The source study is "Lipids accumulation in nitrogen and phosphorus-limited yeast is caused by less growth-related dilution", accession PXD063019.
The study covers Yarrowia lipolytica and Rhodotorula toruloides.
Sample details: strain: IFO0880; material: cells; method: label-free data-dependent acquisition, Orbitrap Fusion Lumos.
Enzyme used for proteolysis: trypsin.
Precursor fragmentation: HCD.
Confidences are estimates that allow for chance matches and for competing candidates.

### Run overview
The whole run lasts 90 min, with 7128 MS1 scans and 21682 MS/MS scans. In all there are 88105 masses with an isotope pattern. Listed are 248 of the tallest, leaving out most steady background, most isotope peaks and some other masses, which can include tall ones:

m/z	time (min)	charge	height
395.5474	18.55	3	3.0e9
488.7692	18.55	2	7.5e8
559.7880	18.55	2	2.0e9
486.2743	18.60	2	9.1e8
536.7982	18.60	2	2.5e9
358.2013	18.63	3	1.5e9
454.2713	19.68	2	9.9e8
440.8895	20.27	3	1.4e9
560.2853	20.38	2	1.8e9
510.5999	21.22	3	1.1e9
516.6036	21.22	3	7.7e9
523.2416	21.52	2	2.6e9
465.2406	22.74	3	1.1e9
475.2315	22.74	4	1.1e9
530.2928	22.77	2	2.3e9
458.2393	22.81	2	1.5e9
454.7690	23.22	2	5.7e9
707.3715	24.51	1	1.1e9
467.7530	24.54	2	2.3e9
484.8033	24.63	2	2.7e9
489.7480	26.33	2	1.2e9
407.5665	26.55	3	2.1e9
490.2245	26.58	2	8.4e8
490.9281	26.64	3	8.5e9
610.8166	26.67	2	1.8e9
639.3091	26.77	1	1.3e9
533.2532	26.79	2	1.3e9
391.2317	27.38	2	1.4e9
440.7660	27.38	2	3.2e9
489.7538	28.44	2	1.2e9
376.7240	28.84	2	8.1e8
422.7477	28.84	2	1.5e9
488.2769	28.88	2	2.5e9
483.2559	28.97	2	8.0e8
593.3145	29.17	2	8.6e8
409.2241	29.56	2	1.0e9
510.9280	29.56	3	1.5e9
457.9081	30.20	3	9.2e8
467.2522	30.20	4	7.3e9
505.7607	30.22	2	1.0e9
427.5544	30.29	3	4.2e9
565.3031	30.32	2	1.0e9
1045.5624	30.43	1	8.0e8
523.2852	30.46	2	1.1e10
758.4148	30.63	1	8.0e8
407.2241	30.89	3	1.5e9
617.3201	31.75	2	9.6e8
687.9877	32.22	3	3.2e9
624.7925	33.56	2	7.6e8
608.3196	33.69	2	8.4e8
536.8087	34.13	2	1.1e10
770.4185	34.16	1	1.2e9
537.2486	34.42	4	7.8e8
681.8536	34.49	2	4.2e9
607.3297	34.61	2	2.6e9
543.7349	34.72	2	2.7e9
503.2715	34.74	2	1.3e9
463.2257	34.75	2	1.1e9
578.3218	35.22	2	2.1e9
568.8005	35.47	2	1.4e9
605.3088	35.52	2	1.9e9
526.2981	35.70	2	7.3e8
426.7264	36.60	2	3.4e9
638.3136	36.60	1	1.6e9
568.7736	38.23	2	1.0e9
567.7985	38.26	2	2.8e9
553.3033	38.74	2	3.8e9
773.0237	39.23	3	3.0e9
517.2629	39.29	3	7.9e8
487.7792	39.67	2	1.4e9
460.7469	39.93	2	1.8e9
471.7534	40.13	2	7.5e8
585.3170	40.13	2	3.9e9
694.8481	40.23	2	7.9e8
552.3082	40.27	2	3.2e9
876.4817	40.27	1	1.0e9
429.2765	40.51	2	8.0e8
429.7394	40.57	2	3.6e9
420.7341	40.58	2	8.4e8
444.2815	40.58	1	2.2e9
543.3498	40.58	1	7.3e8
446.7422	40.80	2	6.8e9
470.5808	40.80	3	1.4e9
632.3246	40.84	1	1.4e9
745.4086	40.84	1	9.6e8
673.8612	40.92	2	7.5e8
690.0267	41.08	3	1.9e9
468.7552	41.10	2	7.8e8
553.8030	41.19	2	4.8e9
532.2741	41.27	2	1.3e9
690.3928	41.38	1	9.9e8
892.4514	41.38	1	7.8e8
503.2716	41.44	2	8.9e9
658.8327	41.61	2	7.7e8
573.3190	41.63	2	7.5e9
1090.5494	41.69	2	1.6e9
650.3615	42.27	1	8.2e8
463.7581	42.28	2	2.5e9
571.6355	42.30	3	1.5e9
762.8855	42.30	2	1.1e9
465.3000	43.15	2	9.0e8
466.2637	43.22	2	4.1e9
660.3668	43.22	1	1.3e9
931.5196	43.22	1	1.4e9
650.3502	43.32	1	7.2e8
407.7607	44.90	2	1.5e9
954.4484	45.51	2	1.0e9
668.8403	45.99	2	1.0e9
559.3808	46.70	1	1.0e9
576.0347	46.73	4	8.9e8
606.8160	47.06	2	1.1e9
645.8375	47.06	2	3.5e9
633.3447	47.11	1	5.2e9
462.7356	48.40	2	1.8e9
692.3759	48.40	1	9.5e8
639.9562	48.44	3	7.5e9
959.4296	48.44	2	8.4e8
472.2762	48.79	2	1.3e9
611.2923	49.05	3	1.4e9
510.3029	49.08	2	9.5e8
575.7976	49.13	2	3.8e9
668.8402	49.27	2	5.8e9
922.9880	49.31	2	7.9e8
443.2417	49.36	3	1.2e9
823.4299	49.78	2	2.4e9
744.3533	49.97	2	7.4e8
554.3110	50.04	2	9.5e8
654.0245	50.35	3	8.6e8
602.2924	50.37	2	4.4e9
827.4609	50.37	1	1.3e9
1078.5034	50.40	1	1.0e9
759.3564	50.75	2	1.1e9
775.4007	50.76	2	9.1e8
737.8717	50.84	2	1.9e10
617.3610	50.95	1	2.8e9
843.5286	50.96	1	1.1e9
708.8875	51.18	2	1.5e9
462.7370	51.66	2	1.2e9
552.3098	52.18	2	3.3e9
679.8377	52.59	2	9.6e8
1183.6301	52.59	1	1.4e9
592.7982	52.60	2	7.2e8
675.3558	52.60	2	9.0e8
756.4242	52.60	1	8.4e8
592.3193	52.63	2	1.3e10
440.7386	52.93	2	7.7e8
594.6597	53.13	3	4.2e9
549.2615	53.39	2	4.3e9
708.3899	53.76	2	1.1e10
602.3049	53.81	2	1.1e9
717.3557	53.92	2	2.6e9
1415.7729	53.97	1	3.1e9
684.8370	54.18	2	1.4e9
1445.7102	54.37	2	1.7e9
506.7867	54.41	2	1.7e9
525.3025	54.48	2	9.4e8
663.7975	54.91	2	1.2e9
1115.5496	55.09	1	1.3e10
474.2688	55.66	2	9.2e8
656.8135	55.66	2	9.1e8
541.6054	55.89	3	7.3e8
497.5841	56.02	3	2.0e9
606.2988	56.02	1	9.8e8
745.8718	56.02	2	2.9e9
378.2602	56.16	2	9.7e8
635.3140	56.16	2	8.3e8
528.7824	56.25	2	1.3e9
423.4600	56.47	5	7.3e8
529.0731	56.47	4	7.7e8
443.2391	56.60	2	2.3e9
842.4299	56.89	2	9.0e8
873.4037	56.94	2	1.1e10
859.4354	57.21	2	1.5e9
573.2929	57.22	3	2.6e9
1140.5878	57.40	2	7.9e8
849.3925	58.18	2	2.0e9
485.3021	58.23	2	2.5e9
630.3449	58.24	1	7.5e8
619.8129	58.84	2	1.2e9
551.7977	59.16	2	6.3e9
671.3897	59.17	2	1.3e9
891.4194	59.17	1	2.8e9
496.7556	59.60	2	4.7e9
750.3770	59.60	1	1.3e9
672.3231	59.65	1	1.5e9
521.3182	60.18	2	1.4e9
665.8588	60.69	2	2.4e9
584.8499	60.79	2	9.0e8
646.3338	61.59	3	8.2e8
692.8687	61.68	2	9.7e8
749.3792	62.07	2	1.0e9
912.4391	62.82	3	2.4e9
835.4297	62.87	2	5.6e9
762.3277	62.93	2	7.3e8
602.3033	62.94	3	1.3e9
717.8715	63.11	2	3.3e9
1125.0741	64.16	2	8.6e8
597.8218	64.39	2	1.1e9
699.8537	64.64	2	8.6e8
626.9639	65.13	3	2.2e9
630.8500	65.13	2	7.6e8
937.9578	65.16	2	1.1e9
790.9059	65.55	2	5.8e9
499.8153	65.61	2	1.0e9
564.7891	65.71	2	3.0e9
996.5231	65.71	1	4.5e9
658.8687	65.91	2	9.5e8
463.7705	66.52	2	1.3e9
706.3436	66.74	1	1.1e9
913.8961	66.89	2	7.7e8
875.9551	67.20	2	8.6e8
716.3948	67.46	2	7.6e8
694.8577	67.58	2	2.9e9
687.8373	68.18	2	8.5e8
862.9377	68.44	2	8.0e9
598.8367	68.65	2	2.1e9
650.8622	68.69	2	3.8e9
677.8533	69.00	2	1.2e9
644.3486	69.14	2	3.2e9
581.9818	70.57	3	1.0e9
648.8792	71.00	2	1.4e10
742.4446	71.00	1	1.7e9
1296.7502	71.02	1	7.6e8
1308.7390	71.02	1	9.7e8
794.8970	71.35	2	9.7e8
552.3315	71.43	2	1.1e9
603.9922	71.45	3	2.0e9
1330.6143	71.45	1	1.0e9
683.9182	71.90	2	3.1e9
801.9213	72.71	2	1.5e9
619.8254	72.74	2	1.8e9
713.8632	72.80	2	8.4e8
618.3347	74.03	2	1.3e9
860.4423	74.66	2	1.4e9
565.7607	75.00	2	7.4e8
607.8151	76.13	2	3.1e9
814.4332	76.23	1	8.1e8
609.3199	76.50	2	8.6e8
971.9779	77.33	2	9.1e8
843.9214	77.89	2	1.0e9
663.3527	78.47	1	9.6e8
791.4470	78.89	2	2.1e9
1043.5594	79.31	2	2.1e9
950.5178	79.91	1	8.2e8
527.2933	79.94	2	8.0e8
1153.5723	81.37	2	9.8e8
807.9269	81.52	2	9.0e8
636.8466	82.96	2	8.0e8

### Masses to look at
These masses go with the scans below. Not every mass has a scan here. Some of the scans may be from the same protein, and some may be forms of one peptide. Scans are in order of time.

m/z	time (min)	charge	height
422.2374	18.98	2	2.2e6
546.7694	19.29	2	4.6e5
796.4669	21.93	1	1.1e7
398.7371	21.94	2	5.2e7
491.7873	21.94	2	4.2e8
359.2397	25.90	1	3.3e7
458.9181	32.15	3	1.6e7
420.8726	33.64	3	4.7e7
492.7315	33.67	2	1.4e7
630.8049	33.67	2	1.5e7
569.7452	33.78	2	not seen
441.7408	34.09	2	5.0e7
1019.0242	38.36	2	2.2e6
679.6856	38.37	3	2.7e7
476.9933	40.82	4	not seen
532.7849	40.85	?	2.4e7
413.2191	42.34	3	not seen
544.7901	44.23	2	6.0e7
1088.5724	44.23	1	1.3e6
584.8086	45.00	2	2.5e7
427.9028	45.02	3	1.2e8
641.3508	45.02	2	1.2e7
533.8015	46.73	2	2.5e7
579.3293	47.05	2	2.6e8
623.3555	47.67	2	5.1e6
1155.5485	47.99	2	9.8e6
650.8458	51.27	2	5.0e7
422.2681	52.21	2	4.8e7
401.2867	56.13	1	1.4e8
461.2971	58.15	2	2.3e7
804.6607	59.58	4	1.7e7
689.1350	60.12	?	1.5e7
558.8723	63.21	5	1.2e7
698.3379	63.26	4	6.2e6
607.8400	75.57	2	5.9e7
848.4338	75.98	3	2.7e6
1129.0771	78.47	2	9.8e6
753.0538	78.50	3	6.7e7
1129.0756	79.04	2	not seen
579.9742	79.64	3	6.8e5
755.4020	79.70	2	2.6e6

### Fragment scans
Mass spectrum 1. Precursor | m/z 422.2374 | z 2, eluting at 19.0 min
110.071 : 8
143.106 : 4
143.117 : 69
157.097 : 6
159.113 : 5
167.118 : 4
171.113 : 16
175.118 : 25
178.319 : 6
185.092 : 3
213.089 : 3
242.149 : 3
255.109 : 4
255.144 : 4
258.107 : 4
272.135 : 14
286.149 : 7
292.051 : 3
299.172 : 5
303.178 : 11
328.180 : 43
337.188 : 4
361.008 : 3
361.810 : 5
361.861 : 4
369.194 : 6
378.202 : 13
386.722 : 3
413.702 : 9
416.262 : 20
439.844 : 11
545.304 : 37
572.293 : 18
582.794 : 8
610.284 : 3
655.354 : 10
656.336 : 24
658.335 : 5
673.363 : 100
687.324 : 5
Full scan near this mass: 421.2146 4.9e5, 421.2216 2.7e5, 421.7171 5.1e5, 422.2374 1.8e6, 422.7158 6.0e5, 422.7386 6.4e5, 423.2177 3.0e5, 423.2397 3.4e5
Candidates, best first:
1. AVQELQR: good
Peak identities: a2 = 143.117, b2 = 171.113, y1 = 175.118, internal-LQ = 242.149, internal-QE = 258.107, y2-NH3 = 286.149, b3 = 299.172, y2 = 303.178, y5-H2O++ = 328.180, y5++ = 337.188, y6++ = 386.722, y3 = 416.262, y4 = 545.304, y5-H2O = 655.354, y5-NH3 = 656.336, y5 = 673.363

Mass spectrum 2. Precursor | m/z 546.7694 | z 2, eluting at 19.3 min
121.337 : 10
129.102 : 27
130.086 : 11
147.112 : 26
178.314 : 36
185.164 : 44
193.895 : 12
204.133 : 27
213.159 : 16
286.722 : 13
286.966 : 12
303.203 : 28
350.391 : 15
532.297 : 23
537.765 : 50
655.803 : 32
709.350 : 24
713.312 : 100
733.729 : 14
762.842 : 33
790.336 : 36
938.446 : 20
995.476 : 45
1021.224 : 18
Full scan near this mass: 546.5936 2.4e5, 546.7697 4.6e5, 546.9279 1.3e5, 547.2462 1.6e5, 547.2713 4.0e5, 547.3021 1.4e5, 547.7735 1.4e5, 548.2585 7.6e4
Candidates, best first:
1. PGTQYQDVGK: firm
Peak identities: y1-H2O = 129.102, y1-NH3 = 130.086, y1 = 147.112, y2 = 204.133, y3 = 303.203, precursor-H2O++ = 537.765, y6 = 709.350, b7 = 790.336, y8 = 938.446, y9 = 995.476

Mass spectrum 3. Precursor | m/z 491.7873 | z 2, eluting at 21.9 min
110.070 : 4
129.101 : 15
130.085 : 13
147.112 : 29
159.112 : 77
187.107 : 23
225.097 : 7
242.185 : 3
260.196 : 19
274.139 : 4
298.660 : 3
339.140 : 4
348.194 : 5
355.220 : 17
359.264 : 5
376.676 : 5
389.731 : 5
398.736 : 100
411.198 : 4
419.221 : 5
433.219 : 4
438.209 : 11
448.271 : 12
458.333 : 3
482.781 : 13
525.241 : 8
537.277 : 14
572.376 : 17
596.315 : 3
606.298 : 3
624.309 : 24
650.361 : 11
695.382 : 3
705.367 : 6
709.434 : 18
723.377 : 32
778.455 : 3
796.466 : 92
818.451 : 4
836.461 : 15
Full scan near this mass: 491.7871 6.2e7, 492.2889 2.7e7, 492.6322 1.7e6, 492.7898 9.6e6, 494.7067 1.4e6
Candidates, best first:
1. SVSHNVVLK: firm
Peak identities: H immonium = 110.070, y1-H2O = 129.101, y1-NH3 = 130.085, y1 = 147.112, a2 = 159.112, b2 = 187.107, internal-SH = 225.097, y2-H2O = 242.185, y2 = 260.196, b3 = 274.139, internal-SHN = 339.140, y6++ = 355.220, y3 = 359.264, y7-H2O++ = 389.731, y7++ = 398.736, b4 = 411.198, internal-VSHN = 438.209, y8++ = 448.271, y4 = 458.333, precursor-H2O++ = 482.781, b5 = 525.241, y5 = 572.376, a6 = 596.315, b6-H2O = 606.298, b6 = 624.309, a7 = 695.382, b7-H2O = 705.367, y6 = 709.434, b7 = 723.377, y7-H2O = 778.455, y7 = 796.466, b8-H2O = 818.451, b8 = 836.461

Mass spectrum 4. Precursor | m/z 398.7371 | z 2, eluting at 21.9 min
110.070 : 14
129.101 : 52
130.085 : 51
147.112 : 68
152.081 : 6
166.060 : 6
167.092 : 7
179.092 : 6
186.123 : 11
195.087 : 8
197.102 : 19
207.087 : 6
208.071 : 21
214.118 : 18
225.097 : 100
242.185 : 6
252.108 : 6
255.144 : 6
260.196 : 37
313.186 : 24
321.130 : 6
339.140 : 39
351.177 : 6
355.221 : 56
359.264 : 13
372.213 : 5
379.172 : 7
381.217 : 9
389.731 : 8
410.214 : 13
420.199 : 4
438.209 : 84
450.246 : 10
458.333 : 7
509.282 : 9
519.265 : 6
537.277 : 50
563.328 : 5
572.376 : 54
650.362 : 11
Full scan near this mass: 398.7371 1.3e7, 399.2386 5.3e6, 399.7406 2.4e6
Compared with scan 3, the neutral mass is about 186.10 Da lighter. The two peak together, so the shorter may have broken off the longer in the ion source. Shared peaks include that scan's y1, y2, y3, y4, y5 and y6++. Moved by the same mass: scan 3's b4 to 225.097 (b2 here), b5 to 339.140 (b3 here), b6 to 438.209 (b4 here), b7 to 537.277 (b5 here), b8 to 650.362 (b6 here).
Candidates, best first:
1. SHNVVLK: firm
Peak identities: H immonium = 110.070, y1-H2O = 129.101, y1-NH3 = 130.085, y1 = 147.112, internal-NV-CO = 186.123, a2 = 197.102, b2-H2O = 207.087, internal-NV = 214.118, b2 = 225.097, y2-H2O = 242.185, internal-HN = 252.108, y2 = 260.196, internal-NVV = 313.186, b3-H2O = 321.130, b3 = 339.140, internal-HNV = 351.177, y6++ = 355.221, y3 = 359.264, precursor-H2O++ = 389.731, a4 = 410.214, b4-H2O = 420.199, b4 = 438.209, internal-HNVV = 450.246, y4 = 458.333, a5 = 509.282, b5-H2O = 519.265, b5 = 537.277, y5 = 572.376, b6 = 650.362

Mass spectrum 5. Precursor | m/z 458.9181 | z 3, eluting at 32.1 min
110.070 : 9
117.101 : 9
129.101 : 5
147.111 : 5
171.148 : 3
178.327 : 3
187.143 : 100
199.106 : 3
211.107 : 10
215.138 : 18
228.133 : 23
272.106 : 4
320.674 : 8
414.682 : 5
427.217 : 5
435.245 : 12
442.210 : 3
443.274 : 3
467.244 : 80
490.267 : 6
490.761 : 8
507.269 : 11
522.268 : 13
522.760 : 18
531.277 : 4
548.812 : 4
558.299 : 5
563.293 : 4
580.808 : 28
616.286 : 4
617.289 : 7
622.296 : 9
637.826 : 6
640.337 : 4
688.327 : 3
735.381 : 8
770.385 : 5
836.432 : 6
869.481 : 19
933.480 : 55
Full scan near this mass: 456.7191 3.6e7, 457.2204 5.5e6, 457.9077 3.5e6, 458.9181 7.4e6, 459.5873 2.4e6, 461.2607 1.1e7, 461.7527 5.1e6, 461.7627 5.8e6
Candidates, best first:
1. TIVQPTIDGM[+15.9949]RK: firm
Peak identities: y1-H2O = 129.101, y1 = 147.111, a2 = 187.143, internal-PT = 199.106, b2 = 215.138, internal-VQ = 228.133, internal-PTID = 427.217, y8-CH4SO++ = 435.245, y4-CH4SO = 443.274, y8++ = 467.244, y4 = 507.269, y9-H2O++ = 522.268, y9-NH3++ = 522.760, y9++ = 531.277, y10-CH4SO++ = 548.812, y5-CH4SO = 558.299, y10++ = 580.808, y5 = 622.296, y6 = 735.381, y7 = 836.432, y8-CH4SO = 869.481, y8 = 933.480

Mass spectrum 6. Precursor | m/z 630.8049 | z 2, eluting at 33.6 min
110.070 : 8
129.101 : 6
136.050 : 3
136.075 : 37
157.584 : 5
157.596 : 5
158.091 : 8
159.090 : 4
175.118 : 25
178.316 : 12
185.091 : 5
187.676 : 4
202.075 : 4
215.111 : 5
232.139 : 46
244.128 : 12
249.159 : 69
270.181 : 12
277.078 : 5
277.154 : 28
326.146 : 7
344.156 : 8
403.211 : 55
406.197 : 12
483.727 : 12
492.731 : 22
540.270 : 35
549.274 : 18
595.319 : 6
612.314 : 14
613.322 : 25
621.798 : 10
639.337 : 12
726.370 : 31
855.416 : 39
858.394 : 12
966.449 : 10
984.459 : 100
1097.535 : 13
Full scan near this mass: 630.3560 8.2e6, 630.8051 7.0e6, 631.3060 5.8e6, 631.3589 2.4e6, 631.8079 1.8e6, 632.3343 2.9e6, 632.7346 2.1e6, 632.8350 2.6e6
Candidates, best first:
1. YLEESVHPMR: firm
Peak identities: H immonium = 110.070, Y immonium = 136.075, y1-NH3 = 158.091, y1 = 175.118, a2 = 249.159, b2 = 277.154, y3 = 403.211, b3 = 406.197, y8-H2O++ = 483.727, y8++ = 492.731, y4 = 540.270, y9++ = 549.274, precursor-H2O++ = 621.798, y5 = 639.337, y6 = 726.370, y7 = 855.416, b7 = 858.394, y8-H2O = 966.449, y8 = 984.459, y9 = 1097.535

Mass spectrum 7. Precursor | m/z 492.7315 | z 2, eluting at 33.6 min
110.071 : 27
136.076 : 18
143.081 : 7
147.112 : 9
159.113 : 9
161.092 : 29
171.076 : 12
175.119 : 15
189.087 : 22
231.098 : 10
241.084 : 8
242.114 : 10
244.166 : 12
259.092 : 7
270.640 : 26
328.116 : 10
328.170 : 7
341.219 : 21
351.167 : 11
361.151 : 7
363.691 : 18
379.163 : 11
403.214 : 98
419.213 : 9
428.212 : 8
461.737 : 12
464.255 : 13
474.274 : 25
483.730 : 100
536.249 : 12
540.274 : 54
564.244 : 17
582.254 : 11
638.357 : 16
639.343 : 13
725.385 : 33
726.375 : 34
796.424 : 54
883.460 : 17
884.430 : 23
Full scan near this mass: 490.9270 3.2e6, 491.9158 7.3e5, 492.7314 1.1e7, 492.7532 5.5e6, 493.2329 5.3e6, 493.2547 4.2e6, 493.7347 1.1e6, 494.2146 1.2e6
Against scan 6, this peptide measures about 276.15 Da lighter. The two peak together, so the shorter may have broken off the longer in the ion source. The peaks in common include that scan's y1, y3, y4, y5 and y6. Moved by the same mass: scan 6's b7 to 582.254 (b5 here).
Candidates, best first:
1. EESVHPMR: firm
Peak identities: H immonium = 110.071, y1 = 175.119, a2 = 231.098, b2-H2O = 241.084, b2 = 259.092, y4++ = 270.640, b3-H2O = 328.116, y6++ = 363.691, y3 = 403.214, y7++ = 428.212, precursor-H2O++ = 483.730, y4 = 540.274, b5-H2O = 564.244, b5 = 582.254, y5 = 639.343, y6 = 726.375

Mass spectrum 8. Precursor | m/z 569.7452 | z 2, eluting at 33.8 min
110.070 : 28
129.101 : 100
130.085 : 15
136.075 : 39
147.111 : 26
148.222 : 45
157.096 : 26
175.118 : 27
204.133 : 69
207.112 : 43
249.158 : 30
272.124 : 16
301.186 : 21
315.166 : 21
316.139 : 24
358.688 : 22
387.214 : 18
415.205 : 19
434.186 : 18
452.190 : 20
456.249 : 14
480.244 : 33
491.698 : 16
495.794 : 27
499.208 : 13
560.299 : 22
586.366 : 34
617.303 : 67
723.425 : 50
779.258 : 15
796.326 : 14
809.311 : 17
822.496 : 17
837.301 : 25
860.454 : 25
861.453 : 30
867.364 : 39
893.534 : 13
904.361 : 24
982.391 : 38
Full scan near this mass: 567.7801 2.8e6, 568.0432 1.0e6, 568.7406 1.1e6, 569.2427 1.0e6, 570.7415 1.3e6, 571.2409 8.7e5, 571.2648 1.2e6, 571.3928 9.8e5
Candidates, best first:
1. GVDC[+47.9847]VHFEGK: good
Peak identities: H immonium = 110.070, a2 = 129.101, y1-NH3 = 130.085, y1 = 147.111, b2 = 157.096, y2 = 204.133, b3 = 272.124, y3-H2O = 315.166, y6++ = 358.688, y7++ = 434.186, y4 = 480.244, y8++ = 491.698, y5 = 617.303, y7 = 867.364, y8 = 982.391

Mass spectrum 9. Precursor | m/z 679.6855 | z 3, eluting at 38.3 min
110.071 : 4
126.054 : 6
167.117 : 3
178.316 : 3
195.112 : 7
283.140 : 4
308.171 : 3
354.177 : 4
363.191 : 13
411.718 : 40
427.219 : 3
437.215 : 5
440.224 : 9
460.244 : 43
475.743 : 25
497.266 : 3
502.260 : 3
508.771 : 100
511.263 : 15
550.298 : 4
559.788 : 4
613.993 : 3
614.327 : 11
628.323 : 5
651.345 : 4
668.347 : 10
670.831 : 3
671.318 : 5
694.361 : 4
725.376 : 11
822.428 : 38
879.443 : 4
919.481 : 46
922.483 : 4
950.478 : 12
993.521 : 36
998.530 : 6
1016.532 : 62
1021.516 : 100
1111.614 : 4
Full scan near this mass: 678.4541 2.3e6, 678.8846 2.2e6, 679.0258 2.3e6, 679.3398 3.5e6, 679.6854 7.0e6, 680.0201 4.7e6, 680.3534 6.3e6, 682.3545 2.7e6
Candidates, best first:
1. GANRTPAPGGAAPPPPPMAGPR: good
Peak identities: internal-PP-CO = 167.117, internal-PP = 195.112, internal-APGG = 283.140, internal-PGGAA = 354.177, y7++ = 363.191, b9++ = 411.718, b10++ = 440.224, y9++ = 460.244, b11++ = 475.743, b12-H2O++ = 502.260, y10++ = 508.771, b12++ = 511.263, b13++ = 559.788, y6 = 628.323, b7 = 668.347, y7 = 725.376, b9 = 822.428, b10 = 879.443, y9 = 919.481, a11 = 922.483, b11 = 950.478, a12 = 993.521, y10 = 1016.532, b12 = 1021.516

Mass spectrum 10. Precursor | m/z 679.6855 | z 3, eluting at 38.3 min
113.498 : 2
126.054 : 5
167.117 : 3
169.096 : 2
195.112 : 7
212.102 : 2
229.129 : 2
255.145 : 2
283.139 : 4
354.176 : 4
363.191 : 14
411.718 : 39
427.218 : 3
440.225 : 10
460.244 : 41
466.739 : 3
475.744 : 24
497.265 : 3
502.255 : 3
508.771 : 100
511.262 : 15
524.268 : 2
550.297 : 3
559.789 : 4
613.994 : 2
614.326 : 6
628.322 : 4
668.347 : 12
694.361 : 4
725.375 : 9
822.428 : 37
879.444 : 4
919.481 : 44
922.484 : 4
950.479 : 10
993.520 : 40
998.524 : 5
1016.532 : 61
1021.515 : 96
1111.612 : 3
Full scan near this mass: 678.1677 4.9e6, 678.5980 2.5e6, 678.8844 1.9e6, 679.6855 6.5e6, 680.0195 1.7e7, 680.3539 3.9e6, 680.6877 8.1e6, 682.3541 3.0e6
The same precursor as scan 9 and at about the same time. Recurring here: scan 9's b13++, y6, y7, y7++, y9, y9++, y10 and y10++.
Candidates, best first:
1. GANRTPAPGGAAPPPPPMAGPR: good
Peak identities: internal-PP-CO = 167.117, internal-PA = 169.096, internal-PP = 195.112, internal-PGG = 212.102, y2-NH3 = 255.145, internal-APGG = 283.139, internal-PGGAA = 354.176, y7++ = 363.191, b9++ = 411.718, b10++ = 440.225, y9++ = 460.244, b11-H2O++ = 466.739, b11++ = 475.744, b12-H2O++ = 502.255, y10++ = 508.771, b12++ = 511.262, b13++ = 559.789, y6 = 628.322, b7 = 668.347, y7 = 725.375, b9 = 822.428, b10 = 879.444, y9 = 919.481, a11 = 922.484, b11 = 950.479, a12 = 993.520, y10 = 1016.532, b12 = 1021.515

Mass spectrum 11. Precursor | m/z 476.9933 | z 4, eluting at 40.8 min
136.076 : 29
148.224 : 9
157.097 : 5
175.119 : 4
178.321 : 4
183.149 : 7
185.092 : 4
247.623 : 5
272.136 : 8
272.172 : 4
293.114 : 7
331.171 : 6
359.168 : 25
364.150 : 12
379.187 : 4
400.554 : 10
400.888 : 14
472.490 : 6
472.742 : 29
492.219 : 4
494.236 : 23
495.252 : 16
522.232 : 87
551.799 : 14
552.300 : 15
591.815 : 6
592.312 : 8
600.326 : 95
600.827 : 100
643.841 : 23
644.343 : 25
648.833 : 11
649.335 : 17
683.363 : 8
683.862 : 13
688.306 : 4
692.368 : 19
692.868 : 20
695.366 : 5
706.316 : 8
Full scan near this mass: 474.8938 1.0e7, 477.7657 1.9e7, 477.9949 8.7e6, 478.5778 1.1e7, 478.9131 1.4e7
Candidates, best first:
1. RDSYPSPLNYHRFPR: firm
Peak identities: Y immonium = 136.076, internal-PS-CO = 157.097, y1 = 175.119, internal-PS = 185.092, b2 = 272.136, y2 = 272.172, a3 = 331.171, b3 = 359.168, y9+++ = 400.554, y9+++ M+1 = 400.888, precursor-H2O++++ = 472.490, precursor-NH3++++ = 472.742, a4 = 494.236, y7++ = 495.252, b4 = 522.232, y8++ = 551.799, y8++ M+1 = 552.300, y9-NH3++ = 591.815, y9-NH3++ M+1 = 592.312, y9++ = 600.326, y9++ M+1 = 600.827, y10++ = 643.841, y10++ M+1 = 644.343, y11-H2O++ = 683.363, y11-H2O++ M+1 = 683.862, b6-H2O = 688.306, y11++ = 692.368, y11++ M+1 = 692.868, b6 = 706.316

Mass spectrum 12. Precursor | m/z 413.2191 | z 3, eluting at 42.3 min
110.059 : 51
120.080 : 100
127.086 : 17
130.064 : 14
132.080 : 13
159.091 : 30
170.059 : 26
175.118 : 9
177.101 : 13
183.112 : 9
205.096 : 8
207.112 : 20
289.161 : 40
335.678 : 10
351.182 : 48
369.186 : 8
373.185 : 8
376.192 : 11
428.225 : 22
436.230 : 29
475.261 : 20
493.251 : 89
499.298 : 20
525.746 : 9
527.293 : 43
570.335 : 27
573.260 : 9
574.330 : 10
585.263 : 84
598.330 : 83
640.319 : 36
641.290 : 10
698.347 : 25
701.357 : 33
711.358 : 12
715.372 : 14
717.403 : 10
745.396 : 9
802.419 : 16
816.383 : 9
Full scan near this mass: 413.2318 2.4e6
Candidates, best first:
1. RPSSVAFGFGGR: firm
Peak identities: F immonium = 120.080, y1 = 175.118, internal-FG-CO = 177.101, internal-FG = 205.096, y3 = 289.161, b4 = 428.225, y4 = 436.230, y5 = 493.251, a5 = 499.298, b5 = 527.293, a6 = 570.335, b6 = 598.330, y6 = 640.319, y7 = 711.358, a7 = 717.403, b7 = 745.396, b8 = 802.419

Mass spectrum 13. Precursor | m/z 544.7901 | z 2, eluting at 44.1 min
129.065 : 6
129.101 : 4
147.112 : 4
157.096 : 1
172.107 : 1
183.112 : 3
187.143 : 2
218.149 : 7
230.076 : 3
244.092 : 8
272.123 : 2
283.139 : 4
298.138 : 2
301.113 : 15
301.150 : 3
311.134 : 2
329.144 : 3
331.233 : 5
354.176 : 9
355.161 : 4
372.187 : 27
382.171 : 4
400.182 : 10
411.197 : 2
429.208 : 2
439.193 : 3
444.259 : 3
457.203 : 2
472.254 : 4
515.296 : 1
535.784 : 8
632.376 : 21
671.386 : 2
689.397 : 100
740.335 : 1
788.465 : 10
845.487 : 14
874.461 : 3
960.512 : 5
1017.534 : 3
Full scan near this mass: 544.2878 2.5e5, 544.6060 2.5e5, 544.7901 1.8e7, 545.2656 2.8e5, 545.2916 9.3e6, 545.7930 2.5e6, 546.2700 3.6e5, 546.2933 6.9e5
Candidates, best first:
1. AGDGVGPGFIAK: firm
Peak identities: b2 = 129.065, y1-H2O = 129.101, y1 = 147.112, internal-GV = 157.096, y2 = 218.149, internal-GDG = 230.076, b3 = 244.092, internal-DGV = 272.123, b4 = 301.113, internal-GDGV = 329.144, y3 = 331.233, a5 = 372.187, b5-H2O = 382.171, b5 = 400.182, a6 = 429.208, b6-H2O = 439.193, b6 = 457.203, precursor-H2O++ = 535.784, y6 = 632.376, y7 = 689.397, b9-H2O = 740.335, y8 = 788.465, y9 = 845.487, y10 = 960.512, y11 = 1017.534

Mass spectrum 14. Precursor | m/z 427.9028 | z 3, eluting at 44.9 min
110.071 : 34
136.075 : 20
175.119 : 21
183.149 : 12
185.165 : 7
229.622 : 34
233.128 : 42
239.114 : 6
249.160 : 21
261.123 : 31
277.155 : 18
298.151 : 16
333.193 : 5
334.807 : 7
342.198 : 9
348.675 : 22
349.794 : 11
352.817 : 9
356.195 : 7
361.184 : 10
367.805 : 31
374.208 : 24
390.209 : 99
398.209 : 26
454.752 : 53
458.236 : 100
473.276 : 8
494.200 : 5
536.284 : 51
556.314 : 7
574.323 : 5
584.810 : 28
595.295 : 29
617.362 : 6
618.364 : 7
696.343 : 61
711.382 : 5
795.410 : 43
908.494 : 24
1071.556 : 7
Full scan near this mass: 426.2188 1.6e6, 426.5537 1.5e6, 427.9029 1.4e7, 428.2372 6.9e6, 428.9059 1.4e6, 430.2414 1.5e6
Candidates, best first:
1. LPYLVTHPADR: firm
Peak identities: H immonium = 110.071, Y immonium = 136.075, y1 = 175.119, a2 = 183.149, y4++ = 229.622, internal-PY-CO = 233.128, internal-TH = 239.114, internal-YL-CO = 249.160, internal-PY = 261.123, internal-YL = 277.155, y5++ = 298.151, y6++ = 348.675, b3-H2O = 356.195, y3 = 361.184, b3 = 374.208, y10+++ = 390.209, y7++ = 398.209, y8++ = 454.752, y4 = 458.236, internal-PYLV = 473.276, y9++ = 536.284, internal-PYLVT = 574.323, y10++ = 584.810, y5 = 595.295, y6 = 696.343, internal-PYLVTH = 711.382, y7 = 795.410, y8 = 908.494, y9 = 1071.556

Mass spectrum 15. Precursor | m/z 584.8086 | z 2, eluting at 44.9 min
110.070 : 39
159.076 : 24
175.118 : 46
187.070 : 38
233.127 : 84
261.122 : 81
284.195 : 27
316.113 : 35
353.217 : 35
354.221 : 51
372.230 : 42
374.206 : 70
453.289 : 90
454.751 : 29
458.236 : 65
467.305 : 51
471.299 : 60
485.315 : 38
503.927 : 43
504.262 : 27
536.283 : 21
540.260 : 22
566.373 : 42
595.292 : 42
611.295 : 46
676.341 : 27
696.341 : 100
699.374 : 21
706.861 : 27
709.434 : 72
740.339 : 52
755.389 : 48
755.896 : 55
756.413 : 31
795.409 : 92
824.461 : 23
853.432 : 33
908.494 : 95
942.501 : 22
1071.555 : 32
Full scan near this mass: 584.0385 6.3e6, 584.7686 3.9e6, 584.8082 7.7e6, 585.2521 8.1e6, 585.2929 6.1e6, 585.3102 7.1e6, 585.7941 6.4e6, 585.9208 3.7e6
Relative to scan 14, the neutral mass is about 113.08 Da lighter. The two peak together, so the shorter may have broken off the longer in the ion source. Recurring here: scan 14's y4, y5, y6, y7, y8, y8++, y9 and y9++. Moved by the same mass: that scan's b3 to 261.122 (b2 here).
Candidates, best first:
1. PYLVTHPADR: firm
Peak identities: H immonium = 110.070, internal-AD-CO = 159.076, y1 = 175.118, internal-AD = 187.070, a2 = 233.127, b2 = 261.122, b3 = 374.206, y8++ = 454.751, y4 = 458.236, y9++ = 536.283, y5 = 595.292, y6 = 696.341, y7 = 795.409, y8 = 908.494, y9 = 1071.555

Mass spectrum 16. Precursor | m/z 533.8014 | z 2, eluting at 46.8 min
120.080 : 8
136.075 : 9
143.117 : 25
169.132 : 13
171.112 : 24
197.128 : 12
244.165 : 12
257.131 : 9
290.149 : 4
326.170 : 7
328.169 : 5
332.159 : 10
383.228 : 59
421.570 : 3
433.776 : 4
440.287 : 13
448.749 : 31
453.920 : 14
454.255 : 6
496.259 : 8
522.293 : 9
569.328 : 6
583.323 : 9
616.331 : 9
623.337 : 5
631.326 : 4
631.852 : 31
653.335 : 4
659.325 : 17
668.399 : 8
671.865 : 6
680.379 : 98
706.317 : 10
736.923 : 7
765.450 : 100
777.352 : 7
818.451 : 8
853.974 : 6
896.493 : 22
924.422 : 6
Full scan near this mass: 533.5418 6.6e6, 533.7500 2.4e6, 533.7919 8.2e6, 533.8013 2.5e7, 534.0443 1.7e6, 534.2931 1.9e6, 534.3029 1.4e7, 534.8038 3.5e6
Candidates, best first:
1. AVMPVEPVPK: firm
Peak identities: a2 = 143.117, internal-PV-CO = 169.132, b2 = 171.112, internal-PV = 197.128, y2 = 244.165, internal-PVE = 326.170, internal-VMP = 328.169, y7++ = 383.228, y4 = 440.287, y8++ = 448.749, internal-PVEPV = 522.293, y5 = 569.328, y6 = 668.399, y7 = 765.450, y8 = 896.493

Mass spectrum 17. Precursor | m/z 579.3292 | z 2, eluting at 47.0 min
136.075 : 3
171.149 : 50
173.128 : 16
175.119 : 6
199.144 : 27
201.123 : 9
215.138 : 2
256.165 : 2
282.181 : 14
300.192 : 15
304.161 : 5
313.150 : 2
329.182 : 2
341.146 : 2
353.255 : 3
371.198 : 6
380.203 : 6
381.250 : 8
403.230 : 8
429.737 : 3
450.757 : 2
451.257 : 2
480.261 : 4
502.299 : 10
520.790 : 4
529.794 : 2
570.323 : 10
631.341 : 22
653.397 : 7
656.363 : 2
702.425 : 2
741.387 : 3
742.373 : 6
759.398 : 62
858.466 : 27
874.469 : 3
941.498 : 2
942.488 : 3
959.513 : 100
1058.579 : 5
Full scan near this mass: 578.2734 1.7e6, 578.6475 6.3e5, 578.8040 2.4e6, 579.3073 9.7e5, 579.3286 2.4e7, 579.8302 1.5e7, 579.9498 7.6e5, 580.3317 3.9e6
Candidates, best first:
1. VVTVQEVVER: firm
Peak identities: a2 = 171.149, internal-VT-CO = 173.128, y1 = 175.119, b2 = 199.144, internal-VT = 201.123, b3-H2O = 282.181, b3 = 300.192, y2 = 304.161, internal-TVQ = 329.182, y6-H2O++ = 371.198, y6++ = 380.203, b4-H2O = 381.250, y3 = 403.230, y7++ = 429.737, y8++ = 480.261, y4 = 502.299, y9-H2O++ = 520.790, y9++ = 529.794, precursor-H2O++ = 570.323, y5 = 631.341, b6 = 656.363, y6-H2O = 741.387, y6-NH3 = 742.373, y6 = 759.398, y7 = 858.466, y8-H2O = 941.498, y8-NH3 = 942.488, y8 = 959.513, y9 = 1058.579

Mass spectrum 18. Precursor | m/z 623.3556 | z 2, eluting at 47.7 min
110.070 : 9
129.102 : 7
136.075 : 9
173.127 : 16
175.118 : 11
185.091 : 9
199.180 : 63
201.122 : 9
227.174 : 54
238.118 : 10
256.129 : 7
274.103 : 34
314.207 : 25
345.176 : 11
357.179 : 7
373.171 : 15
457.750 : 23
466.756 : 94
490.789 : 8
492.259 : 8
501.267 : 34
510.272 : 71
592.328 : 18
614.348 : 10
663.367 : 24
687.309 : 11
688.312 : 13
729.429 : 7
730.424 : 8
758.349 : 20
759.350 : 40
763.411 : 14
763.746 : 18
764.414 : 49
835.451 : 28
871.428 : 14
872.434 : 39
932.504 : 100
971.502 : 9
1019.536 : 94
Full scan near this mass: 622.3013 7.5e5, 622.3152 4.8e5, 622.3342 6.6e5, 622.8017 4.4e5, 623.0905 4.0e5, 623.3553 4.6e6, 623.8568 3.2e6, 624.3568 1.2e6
Candidates, best first:
1. LLSPATASASLSK: firm
Peak identities: y1-H2O = 129.102, internal-LS-CO = 173.127, internal-SP = 185.091, a2 = 199.180, internal-LS = 201.122, b2 = 227.174, internal-SPA-H2O = 238.118, internal-SPA = 256.129, b3 = 314.207, internal-SPAT = 357.179, y10-H2O++ = 457.750, y10++ = 466.756, y11-H2O++ = 501.267, y11++ = 510.272, y6 = 592.328, precursor-H2O++ = 614.348, y7 = 663.367, y8 = 764.414, y9 = 835.451, y10 = 932.504, y11 = 1019.536

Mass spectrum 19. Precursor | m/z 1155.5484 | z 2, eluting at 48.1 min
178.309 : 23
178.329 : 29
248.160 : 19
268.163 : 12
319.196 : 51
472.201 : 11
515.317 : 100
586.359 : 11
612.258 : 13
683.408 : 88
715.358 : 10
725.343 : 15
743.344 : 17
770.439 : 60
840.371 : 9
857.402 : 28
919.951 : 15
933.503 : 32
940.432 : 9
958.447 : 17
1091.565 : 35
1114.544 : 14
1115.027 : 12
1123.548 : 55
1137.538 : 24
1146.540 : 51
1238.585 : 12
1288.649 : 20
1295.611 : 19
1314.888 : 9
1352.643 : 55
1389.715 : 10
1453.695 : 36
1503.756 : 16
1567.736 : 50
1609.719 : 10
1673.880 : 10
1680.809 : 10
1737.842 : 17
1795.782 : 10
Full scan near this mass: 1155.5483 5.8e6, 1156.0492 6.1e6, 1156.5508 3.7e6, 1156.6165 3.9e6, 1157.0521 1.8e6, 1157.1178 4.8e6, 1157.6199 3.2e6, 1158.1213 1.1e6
Candidates, best first:
1. IGEGDTGLNTGGM[+15.9949]GTYSPAPVATK: firm
Peak identities: y2 = 248.160, internal-APV = 268.163, y3 = 319.196, b5 = 472.201, y5 = 515.317, y6 = 586.359, b7-H2O = 612.258, y7 = 683.408, a8 = 715.358, b8-H2O = 725.343, b8 = 743.344, y8 = 770.439, b9-NH3 = 840.371, b9 = 857.402, y19++ = 919.951, y9 = 933.503, b10-H2O = 940.432, b10 = 958.447, y11 = 1091.565, precursor-CH4SO++ = 1123.548, precursor-H2O++ = 1146.540, y12 = 1238.585, y14-CH4SO = 1288.649, y13 = 1295.611, y14 = 1352.643, y15 = 1453.695, y16 = 1567.736, y17 = 1680.809, y18 = 1737.842, b19 = 1795.782

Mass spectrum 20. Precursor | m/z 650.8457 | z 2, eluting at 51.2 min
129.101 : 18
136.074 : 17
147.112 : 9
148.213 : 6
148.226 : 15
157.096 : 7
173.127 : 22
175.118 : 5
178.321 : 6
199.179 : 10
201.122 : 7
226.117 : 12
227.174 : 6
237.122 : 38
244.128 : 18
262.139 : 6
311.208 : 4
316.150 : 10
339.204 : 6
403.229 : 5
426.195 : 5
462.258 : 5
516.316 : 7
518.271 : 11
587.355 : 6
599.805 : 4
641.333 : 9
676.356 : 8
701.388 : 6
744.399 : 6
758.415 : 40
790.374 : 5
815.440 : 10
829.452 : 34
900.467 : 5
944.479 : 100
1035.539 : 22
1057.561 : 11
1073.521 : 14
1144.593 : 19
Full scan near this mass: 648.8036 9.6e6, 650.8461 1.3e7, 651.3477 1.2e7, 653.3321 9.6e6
Candidates, best first:
1. GVSIDAGNALVER: firm
Peak identities: a2 = 129.101, b2 = 157.096, internal-SI-CO = 173.127, y1 = 175.118, internal-SI = 201.122, b3-H2O = 226.117, b3 = 244.128, internal-SID = 316.150, b4-H2O = 339.204, y3 = 403.229, y4 = 516.316, y5 = 587.355, y6 = 701.388, y7 = 758.415, y8 = 829.452, y9 = 944.479, y10 = 1057.561, y11 = 1144.593

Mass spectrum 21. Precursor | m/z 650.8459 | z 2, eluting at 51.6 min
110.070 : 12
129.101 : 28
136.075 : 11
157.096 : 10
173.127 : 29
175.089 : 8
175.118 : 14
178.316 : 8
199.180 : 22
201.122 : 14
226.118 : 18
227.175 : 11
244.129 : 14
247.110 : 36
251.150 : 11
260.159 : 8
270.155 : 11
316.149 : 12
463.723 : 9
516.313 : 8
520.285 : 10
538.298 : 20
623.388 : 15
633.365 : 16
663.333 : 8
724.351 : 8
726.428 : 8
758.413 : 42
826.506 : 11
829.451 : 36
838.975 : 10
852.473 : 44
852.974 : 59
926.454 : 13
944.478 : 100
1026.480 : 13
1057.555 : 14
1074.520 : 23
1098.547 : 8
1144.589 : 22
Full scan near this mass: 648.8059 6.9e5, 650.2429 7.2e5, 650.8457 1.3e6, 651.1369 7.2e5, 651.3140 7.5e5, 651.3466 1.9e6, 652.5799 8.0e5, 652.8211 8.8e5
Same precursor as scan 20 and at about the same time. Shared peaks include that scan's b3, y1, y4, y7, y8, y9, y10 and y11.
Candidates, best first:
1. GVSIDAGNALVER: firm
Peak identities: a2 = 129.101, b2 = 157.096, internal-SI-CO = 173.127, y1 = 175.118, internal-SI = 201.122, b3-H2O = 226.118, b3 = 244.129, internal-SID = 316.149, y4 = 516.313, y10-H2O++ = 520.285, y7 = 758.413, y8 = 829.451, y9-H2O = 926.454, y9 = 944.478, y10 = 1057.555, y11 = 1144.589

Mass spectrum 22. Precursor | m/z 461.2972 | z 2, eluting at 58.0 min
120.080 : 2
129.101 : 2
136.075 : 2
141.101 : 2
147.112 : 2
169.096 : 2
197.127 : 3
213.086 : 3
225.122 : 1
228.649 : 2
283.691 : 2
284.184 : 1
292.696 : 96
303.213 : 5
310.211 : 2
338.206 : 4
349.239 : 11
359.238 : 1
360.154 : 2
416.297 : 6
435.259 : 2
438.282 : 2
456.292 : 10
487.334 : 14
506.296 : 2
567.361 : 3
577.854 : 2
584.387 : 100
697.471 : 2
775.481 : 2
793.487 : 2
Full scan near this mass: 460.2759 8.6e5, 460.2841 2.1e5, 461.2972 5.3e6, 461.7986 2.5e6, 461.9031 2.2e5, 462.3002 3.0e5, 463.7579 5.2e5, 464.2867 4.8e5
Candidates, best first:
1. [-17.0265]-QLLPAIRK: firm
Peak identities: y1-H2O = 129.101, internal-PA-CO = 141.101, y1 = 147.112, internal-PA = 169.096, a2 = 197.127, b2 = 225.122, y5-NH3++ = 284.184, y5++ = 292.696, y2 = 303.213, a3 = 310.211, b3 = 338.206, y6++ = 349.239, y3 = 416.297, b4 = 435.259, internal-PAIR = 438.282, y4 = 487.334, b5 = 506.296, y5-NH3 = 567.361, y5 = 584.387, y6 = 697.471, b7 = 775.481

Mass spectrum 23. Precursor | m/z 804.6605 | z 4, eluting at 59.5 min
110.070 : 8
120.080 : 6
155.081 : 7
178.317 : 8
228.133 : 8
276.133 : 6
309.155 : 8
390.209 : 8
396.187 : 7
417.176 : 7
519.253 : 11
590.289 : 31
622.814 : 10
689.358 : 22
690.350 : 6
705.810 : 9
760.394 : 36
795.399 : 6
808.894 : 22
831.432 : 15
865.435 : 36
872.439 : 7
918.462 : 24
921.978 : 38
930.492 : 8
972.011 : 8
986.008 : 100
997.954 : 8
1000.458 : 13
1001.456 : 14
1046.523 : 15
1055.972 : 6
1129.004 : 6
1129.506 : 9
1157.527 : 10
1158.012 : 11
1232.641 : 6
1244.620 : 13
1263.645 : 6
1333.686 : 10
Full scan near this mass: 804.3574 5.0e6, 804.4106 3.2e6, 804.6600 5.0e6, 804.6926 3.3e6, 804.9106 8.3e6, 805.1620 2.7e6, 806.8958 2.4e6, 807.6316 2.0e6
Candidates, best first:
1. VQVFQHAVGYRDTDLLQPTQSAAVAESGAR selected as M+1: good
Peak identities: H immonium = 110.070, F immonium = 120.080, b2 = 228.133, internal-FQ = 276.133, y4 = 390.209, y5 = 519.253, y6 = 590.289, y13++ = 622.814, y7 = 689.358, y8 = 760.394, b21+++ = 795.399, b14++ = 808.894, y9 = 831.432, b15++ = 865.435, y10 = 918.462, b16++ = 921.978, b17++ = 986.008, y11 = 1046.523, y13 = 1244.620, b23++ = 1263.645

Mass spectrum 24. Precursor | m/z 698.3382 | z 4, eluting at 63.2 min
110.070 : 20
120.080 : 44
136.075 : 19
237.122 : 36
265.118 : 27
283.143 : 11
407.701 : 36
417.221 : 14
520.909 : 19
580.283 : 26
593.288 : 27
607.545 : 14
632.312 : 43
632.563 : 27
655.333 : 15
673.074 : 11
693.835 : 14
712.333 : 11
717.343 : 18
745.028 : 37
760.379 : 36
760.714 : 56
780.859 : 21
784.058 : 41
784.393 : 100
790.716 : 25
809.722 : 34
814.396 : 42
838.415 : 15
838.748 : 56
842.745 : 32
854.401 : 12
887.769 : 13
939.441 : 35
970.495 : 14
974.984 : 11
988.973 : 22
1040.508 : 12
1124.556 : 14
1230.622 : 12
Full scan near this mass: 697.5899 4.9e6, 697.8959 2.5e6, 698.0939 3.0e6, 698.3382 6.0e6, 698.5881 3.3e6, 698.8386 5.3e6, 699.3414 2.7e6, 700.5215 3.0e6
Candidates, best first:
1. TYVGHGINQLFHC[+125.0477]APNVPHYAGNR: firm
Peak identities: H immonium = 110.070, F immonium = 120.080, Y immonium = 136.075, a2 = 237.122, b2 = 265.118, y7++ = 407.701, y4 = 417.221, y13+++ = 520.909, y5 = 580.283, y21++++ = 607.545, y22++++ = 632.312, y22++++ M+1 = 632.563, y23++++ = 673.074, precursor-H2O++++ = 693.835, y12++ = 712.333, y6 = 717.343, y19+++ = 745.028, y13++ = 780.859, y20+++ = 790.716, y21+++ = 809.722, y7 = 814.396, y22+++ = 842.745, y14++ = 854.401, b16++ = 939.441, b17++ = 988.973, y10 = 1124.556, b11 = 1230.622

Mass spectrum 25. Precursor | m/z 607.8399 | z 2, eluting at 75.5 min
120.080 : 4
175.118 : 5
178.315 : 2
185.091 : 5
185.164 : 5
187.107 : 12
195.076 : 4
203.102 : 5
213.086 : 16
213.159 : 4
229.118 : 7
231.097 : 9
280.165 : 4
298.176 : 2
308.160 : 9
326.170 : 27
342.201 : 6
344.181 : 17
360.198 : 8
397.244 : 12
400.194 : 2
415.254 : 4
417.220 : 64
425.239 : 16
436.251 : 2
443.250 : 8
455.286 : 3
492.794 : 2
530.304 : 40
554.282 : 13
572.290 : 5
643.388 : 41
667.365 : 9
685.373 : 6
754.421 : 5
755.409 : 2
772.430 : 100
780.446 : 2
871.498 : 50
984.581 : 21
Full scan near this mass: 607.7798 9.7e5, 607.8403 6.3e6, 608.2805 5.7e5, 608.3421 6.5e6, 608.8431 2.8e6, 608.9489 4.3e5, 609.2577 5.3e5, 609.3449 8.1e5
Candidates, best first:
1. ETLVELLGGQR: firm
Peak identities: y1 = 175.118, internal-LV-CO = 185.164, a2 = 203.102, b2-H2O = 213.086, internal-LV = 213.159, internal-VE = 229.118, b2 = 231.097, b3-H2O = 326.170, internal-LVE = 342.201, b3 = 344.181, y3 = 360.198, y4-NH3 = 400.194, a4 = 415.254, y4 = 417.220, b4-H2O = 425.239, y8++ = 436.251, b4 = 443.250, internal-LVEL = 455.286, y9++ = 492.794, y5 = 530.304, b5-H2O = 554.282, b5 = 572.290, y6 = 643.388, b6-H2O = 667.365, b6 = 685.373, y7-H2O = 754.421, y7-NH3 = 755.409, y7 = 772.430, b7-H2O = 780.446, y8 = 871.498, y9 = 984.581

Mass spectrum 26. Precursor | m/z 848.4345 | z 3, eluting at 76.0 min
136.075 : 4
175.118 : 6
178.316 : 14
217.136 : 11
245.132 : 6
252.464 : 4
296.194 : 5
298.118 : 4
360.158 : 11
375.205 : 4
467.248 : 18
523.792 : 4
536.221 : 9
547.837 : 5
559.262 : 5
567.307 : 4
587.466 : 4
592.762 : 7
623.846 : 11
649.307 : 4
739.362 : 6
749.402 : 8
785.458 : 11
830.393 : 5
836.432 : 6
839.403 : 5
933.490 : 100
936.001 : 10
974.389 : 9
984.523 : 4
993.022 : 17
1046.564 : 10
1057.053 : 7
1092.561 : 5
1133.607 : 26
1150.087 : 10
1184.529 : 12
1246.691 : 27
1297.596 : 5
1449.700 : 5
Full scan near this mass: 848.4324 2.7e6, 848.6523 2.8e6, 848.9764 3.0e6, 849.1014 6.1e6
Candidates, best first:
1. MLDAQNGEDPLILSLPSPHSGPVR: firm
Peak identities: y1 = 175.118, a2 = 217.136, b2 = 245.132, b3 = 360.158, y7++ = 375.205, y9++ = 467.248, y10++ = 523.792, b5 = 559.262, y11++ = 567.307, y12++ = 623.846, y7 = 749.402, y15++ = 785.458, y8 = 836.432, y9 = 933.490, y18++ = 936.001, b9 = 974.389, y19-NH3++ = 984.523, y19++ = 993.022, y10 = 1046.564, y20++ = 1057.053, y21++ = 1092.561, y11 = 1133.607, y22++ = 1150.087, b11 = 1184.529, y12 = 1246.691, b12 = 1297.596

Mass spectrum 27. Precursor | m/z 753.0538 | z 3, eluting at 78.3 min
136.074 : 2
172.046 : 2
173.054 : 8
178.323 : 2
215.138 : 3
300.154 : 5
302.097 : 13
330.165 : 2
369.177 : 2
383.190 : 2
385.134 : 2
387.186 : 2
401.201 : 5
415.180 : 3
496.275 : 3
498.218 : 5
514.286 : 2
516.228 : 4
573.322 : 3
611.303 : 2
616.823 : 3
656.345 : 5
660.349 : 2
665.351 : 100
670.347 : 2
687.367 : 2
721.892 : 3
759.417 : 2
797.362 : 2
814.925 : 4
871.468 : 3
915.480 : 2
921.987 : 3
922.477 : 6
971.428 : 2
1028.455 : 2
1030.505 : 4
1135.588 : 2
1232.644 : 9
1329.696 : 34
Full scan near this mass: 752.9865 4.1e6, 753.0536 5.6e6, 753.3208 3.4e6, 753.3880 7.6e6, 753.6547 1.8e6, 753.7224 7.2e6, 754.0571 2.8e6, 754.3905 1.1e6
Candidates, best first:
1. GDEITIDALPPNVYVFHAGTK: firm
Peak identities: Y immonium = 136.074, b2 = 173.054, internal-IT = 215.138, internal-IDA = 300.154, b3 = 302.097, internal-TID = 330.165, a4 = 387.186, internal-TIDA = 401.201, b4 = 415.180, b5-H2O = 498.218, b5 = 516.228, b6-H2O = 611.303, y11++ = 616.823, y12-H2O++ = 656.345, y6 = 660.349, y12++ = 665.351, y13++ = 721.892, y7 = 759.417, b8-H2O = 797.362, y15++ = 814.925, y16++ = 871.468, y17++ = 921.987, y8 = 922.477, y10 = 1135.588, y11 = 1232.644, y12 = 1329.696

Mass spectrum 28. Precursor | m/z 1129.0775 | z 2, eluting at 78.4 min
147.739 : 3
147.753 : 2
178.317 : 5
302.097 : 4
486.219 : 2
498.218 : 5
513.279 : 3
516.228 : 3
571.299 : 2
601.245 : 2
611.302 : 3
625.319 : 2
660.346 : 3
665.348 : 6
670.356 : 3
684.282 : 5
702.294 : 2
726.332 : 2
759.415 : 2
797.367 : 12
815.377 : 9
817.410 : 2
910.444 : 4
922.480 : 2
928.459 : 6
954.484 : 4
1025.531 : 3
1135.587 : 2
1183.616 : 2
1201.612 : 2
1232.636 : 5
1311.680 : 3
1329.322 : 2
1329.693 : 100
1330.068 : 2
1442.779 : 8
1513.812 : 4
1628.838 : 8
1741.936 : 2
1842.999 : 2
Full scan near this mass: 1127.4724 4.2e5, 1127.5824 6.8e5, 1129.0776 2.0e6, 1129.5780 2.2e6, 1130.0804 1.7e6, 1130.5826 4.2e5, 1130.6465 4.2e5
Same neutral mass as scan 27, in a different charge state and at about the same time. Recurring here: scan 27's b5, y6, y7, y8, y10, y11, y12 and y12++.
Candidates, best first:
1. GDEITIDALPPNVYVFHAGTK: firm
Peak identities: b3 = 302.097, b5-H2O = 498.218, y5 = 513.279, b5 = 516.228, b6-H2O = 611.302, y6 = 660.346, y12++ = 665.348, internal-PPNVYV = 670.356, b7-H2O = 726.332, y7 = 759.415, b8-H2O = 797.367, b8 = 815.377, b9-H2O = 910.444, y8 = 922.480, b9 = 928.459, y10 = 1135.587, y11 = 1232.636, y12-H2O = 1311.680, y12 = 1329.693, y13 = 1442.779, y14 = 1513.812, y15 = 1628.838, y16 = 1741.936

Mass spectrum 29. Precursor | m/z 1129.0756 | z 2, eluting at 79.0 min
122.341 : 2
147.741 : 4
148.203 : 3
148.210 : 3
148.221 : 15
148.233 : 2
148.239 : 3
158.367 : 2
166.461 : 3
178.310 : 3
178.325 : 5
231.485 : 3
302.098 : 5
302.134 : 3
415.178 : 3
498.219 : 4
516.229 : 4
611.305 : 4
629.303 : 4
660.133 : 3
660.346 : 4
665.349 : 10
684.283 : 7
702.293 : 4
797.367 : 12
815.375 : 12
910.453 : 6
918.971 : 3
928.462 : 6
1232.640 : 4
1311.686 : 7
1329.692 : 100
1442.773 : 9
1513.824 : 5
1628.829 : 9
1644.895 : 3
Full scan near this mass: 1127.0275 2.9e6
Same neutral mass as scan 27, at another charge. The peaks in common include scan 27's b3, b4, b5, y6, y11, y12 and y12++.
Candidates, best first:
1. GDEITIDALPPNVYVFHAGTK: good
Peak identities: b3 = 302.098, b4 = 415.178, b5-H2O = 498.219, b5 = 516.229, b6-H2O = 611.305, y6 = 660.346, y12++ = 665.349, b8-H2O = 797.367, b8 = 815.375, b9-H2O = 910.453, b9 = 928.462, y11 = 1232.640, y12-H2O = 1311.686, y12 = 1329.692, y13 = 1442.773, y14 = 1513.824, y15 = 1628.829

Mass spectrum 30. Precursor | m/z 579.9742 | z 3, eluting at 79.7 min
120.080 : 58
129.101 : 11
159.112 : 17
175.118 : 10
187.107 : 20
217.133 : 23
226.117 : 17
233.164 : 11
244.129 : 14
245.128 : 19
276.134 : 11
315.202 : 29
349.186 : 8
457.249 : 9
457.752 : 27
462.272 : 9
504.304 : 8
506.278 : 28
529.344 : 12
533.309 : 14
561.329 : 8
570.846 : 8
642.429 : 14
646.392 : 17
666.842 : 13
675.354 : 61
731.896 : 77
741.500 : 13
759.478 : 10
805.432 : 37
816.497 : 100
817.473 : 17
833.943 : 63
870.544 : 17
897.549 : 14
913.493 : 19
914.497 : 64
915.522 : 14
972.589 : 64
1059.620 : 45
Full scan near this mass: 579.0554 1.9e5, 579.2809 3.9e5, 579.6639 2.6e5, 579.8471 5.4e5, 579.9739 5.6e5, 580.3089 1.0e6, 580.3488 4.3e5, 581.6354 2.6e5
Candidates, best first:
1. AGFLC[+125.0477]NHEVLQILR: firm
Peak identities: F immonium = 120.080, y1 = 175.118, b3 = 276.134, y8++ = 504.304, y4 = 529.344, y9++ = 561.329, y5 = 642.429, y10-NH3++ = 666.842, y10++ = 675.354, y11++ = 731.896, y6 = 741.500, y12++ = 805.432, y13++ = 833.943, y7 = 870.544

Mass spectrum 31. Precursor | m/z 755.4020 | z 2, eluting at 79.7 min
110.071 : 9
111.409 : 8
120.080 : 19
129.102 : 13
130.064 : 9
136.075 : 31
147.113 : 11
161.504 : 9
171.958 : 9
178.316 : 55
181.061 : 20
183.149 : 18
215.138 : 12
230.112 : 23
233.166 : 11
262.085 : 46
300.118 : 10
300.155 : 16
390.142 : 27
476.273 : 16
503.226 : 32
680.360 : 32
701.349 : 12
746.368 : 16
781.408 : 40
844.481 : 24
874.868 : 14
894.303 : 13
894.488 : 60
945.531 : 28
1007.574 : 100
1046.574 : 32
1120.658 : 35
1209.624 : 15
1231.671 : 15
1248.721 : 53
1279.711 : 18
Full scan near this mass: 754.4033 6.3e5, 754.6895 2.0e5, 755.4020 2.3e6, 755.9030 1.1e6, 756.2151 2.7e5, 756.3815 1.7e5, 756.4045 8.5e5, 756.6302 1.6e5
Candidates, best first:
1. NM[+15.9949]QILLTGFLESK: firm
Peak identities: F immonium = 120.080, y1-H2O = 129.102, y1 = 147.113, internal-LT = 215.138, b2 = 262.085, b3 = 390.142, y4 = 476.273, b4 = 503.226, y6 = 680.360, y7 = 781.408, y8 = 894.488, y9 = 1007.574, y10 = 1120.658, y11-NH3 = 1231.671, y11 = 1248.721

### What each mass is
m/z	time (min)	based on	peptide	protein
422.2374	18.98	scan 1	AVQELQR	Pre-mRNA splicing factor-domain containing protein (A0A2T0ABP1)
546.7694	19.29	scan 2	PGTQYQDVGK	Methionine aminopeptidase (A0A2T0A7N9)
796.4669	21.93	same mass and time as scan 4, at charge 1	SHNVVLK	Aminoimidazole ribonucleotide synthetase (A0A0K3CDP7)
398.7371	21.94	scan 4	SHNVVLK	Aminoimidazole ribonucleotide synthetase (A0A0K3CDP7)
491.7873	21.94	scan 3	SVSHNVVLK	Aminoimidazole ribonucleotide synthetase (A0A0K3CDP7)
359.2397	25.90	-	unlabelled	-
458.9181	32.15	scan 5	TIVQPTIDGM[+15.9949]RK	Aminoimidazole ribonucleotide synthetase (A0A0K3CDP7)
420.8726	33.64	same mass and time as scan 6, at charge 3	YLEESVHPMR	DNA-directed RNA polymerase III subunit RPC9 (A0A061B3Z5)
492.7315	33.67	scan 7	EESVHPMR	DNA-directed RNA polymerase III subunit RPC9 (A0A061B3Z5)
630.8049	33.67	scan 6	YLEESVHPMR	DNA-directed RNA polymerase III subunit RPC9 (A0A061B3Z5)
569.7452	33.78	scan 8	GVDC[+47.9847]VHFEGK	Aminoimidazole ribonucleotide synthetase (A0A0K3CDP7)
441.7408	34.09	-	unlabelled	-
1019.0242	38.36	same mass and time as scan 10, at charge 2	GANRTPAPGGAAPPPPPMAGPR	Protein transport protein SEC31 (A0A2T0AGX2)
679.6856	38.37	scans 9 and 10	GANRTPAPGGAAPPPPPMAGPR	Protein transport protein SEC31 (A0A2T0AGX2)
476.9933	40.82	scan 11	RDSYPSPLNYHRFPR	Methionine aminopeptidase (A0A2T0A7N9)
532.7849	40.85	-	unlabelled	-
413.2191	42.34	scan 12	RPSSVAFGFGGR	Protein transport protein SEC31 (A0A2T0AGX2)
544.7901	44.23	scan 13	AGDGVGPGFIAK	Pre-mRNA splicing factor-domain containing protein (A0A2T0ABP1)
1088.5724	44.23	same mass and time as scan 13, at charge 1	AGDGVGPGFIAK	Pre-mRNA splicing factor-domain containing protein (A0A2T0ABP1)
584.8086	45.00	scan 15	PYLVTHPADR	Acetyl-CoA hydrolase (A0A2T0A9S8)
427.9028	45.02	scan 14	LPYLVTHPADR	Acetyl-CoA hydrolase (A0A2T0A9S8)
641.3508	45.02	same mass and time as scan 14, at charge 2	LPYLVTHPADR	Acetyl-CoA hydrolase (A0A2T0A9S8)
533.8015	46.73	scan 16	AVMPVEPVPK	Methionine aminopeptidase (A0A2T0A7N9)
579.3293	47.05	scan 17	VVTVQEVVER	Protein transport protein SEC31 (A0A2T0AGX2)
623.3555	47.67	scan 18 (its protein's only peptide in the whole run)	LLSPATASASLSK	Glutamate-rich WD repeat-containing protein 1 (A0A0K3CDG0) (rests on one peptide)
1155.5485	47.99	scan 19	IGEGDTGLNTGGM[+15.9949]GTYSPAPVATK	Aminoimidazole ribonucleotide synthetase (A0A0K3CDP7)
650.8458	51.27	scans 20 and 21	GVSIDAGNALVER	Aminoimidazole ribonucleotide synthetase (A0A0K3CDP7)
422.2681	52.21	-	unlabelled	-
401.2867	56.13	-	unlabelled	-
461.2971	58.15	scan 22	[-17.0265]-QLLPAIRK	Aminoimidazole ribonucleotide synthetase (A0A0K3CDP7)
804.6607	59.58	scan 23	VQVFQHAVGYRDTDLLQPTQSAAVAESGAR selected as M+1	Protein transport protein SEC31 (A0A2T0AGX2)
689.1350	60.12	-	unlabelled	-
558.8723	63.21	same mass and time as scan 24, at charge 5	TYVGHGINQLFHC[+125.0477]APNVPHYAGNR	Methionine aminopeptidase (A0A2T0A7N9)
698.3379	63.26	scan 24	TYVGHGINQLFHC[+125.0477]APNVPHYAGNR	Methionine aminopeptidase (A0A2T0A7N9)
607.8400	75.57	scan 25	ETLVELLGGQR	Protein transport protein SEC31 (A0A2T0AGX2)
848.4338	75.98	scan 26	MLDAQNGEDPLILSLPSPHSGPVR	Protein transport protein SEC31 (A0A2T0AGX2)
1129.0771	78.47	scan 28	GDEITIDALPPNVYVFHAGTK	Aminoimidazole ribonucleotide synthetase (A0A0K3CDP7)
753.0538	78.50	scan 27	GDEITIDALPPNVYVFHAGTK	Aminoimidazole ribonucleotide synthetase (A0A0K3CDP7)
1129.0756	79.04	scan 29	GDEITIDALPPNVYVFHAGTK	Aminoimidazole ribonucleotide synthetase (A0A0K3CDP7)
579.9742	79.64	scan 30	AGFLC[+125.0477]NHEVLQILR	DNA-directed RNA polymerase III subunit RPC9 (A0A061B3Z5)
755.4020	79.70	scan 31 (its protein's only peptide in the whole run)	NM[+15.9949]QILLTGFLESK	PWI domain-containing protein (A0A2S9ZX10) (rests on one peptide)

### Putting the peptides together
- Scans 1 and 13: 2 peptides of Pre-mRNA splicing factor-domain containing protein (AAT19DRAFT_14445, A0A2T0ABP1). These scans cover residues 49-55 and 393-404 of its 434 residues.
- Scans 2, 11, 16 and 24: 4 peptides of Methionine aminopeptidase (AAT19DRAFT_15609, A0A2T0A7N9). These scans cover residues 112-121, 214-228, 303-312 and 328-351 of its 437 residues.
- Scans 3, 4, 5, 8, 19, 20, 21, 22, 27, 28 and 29: 8 peptides of Aminoimidazole ribonucleotide synthetase (FGENESH: predicted gene_5.449, A0A0K3CDP7). These scans cover residues 149-157, 230-253, 262-273, 361-381, 415-424, 452-464 and 674-681 of its 796 residues.
- Scans 6, 7 and 30: 3 peptides of DNA-directed RNA polymerase III subunit RPC9 (RHTO0S_06e05358g, A0A061B3Z5). These scans cover residues 8-21 and 71-80 of its 216 residues.
- Scans 9, 10, 12, 17, 23, 25 and 26: 6 peptides of Protein transport protein SEC31 (AAT19DRAFT_12671, A0A2T0AGX2). These scans cover residues 106-129, 419-430, 448-457, 519-529, 893-922 and 1259-1280 of its 1681 residues.
- Scans 14 and 15: 2 peptides of Acetyl-CoA hydrolase (AAT19DRAFT_13797, A0A2T0A9S8). These scans cover residues 215-225 of its 536 residues.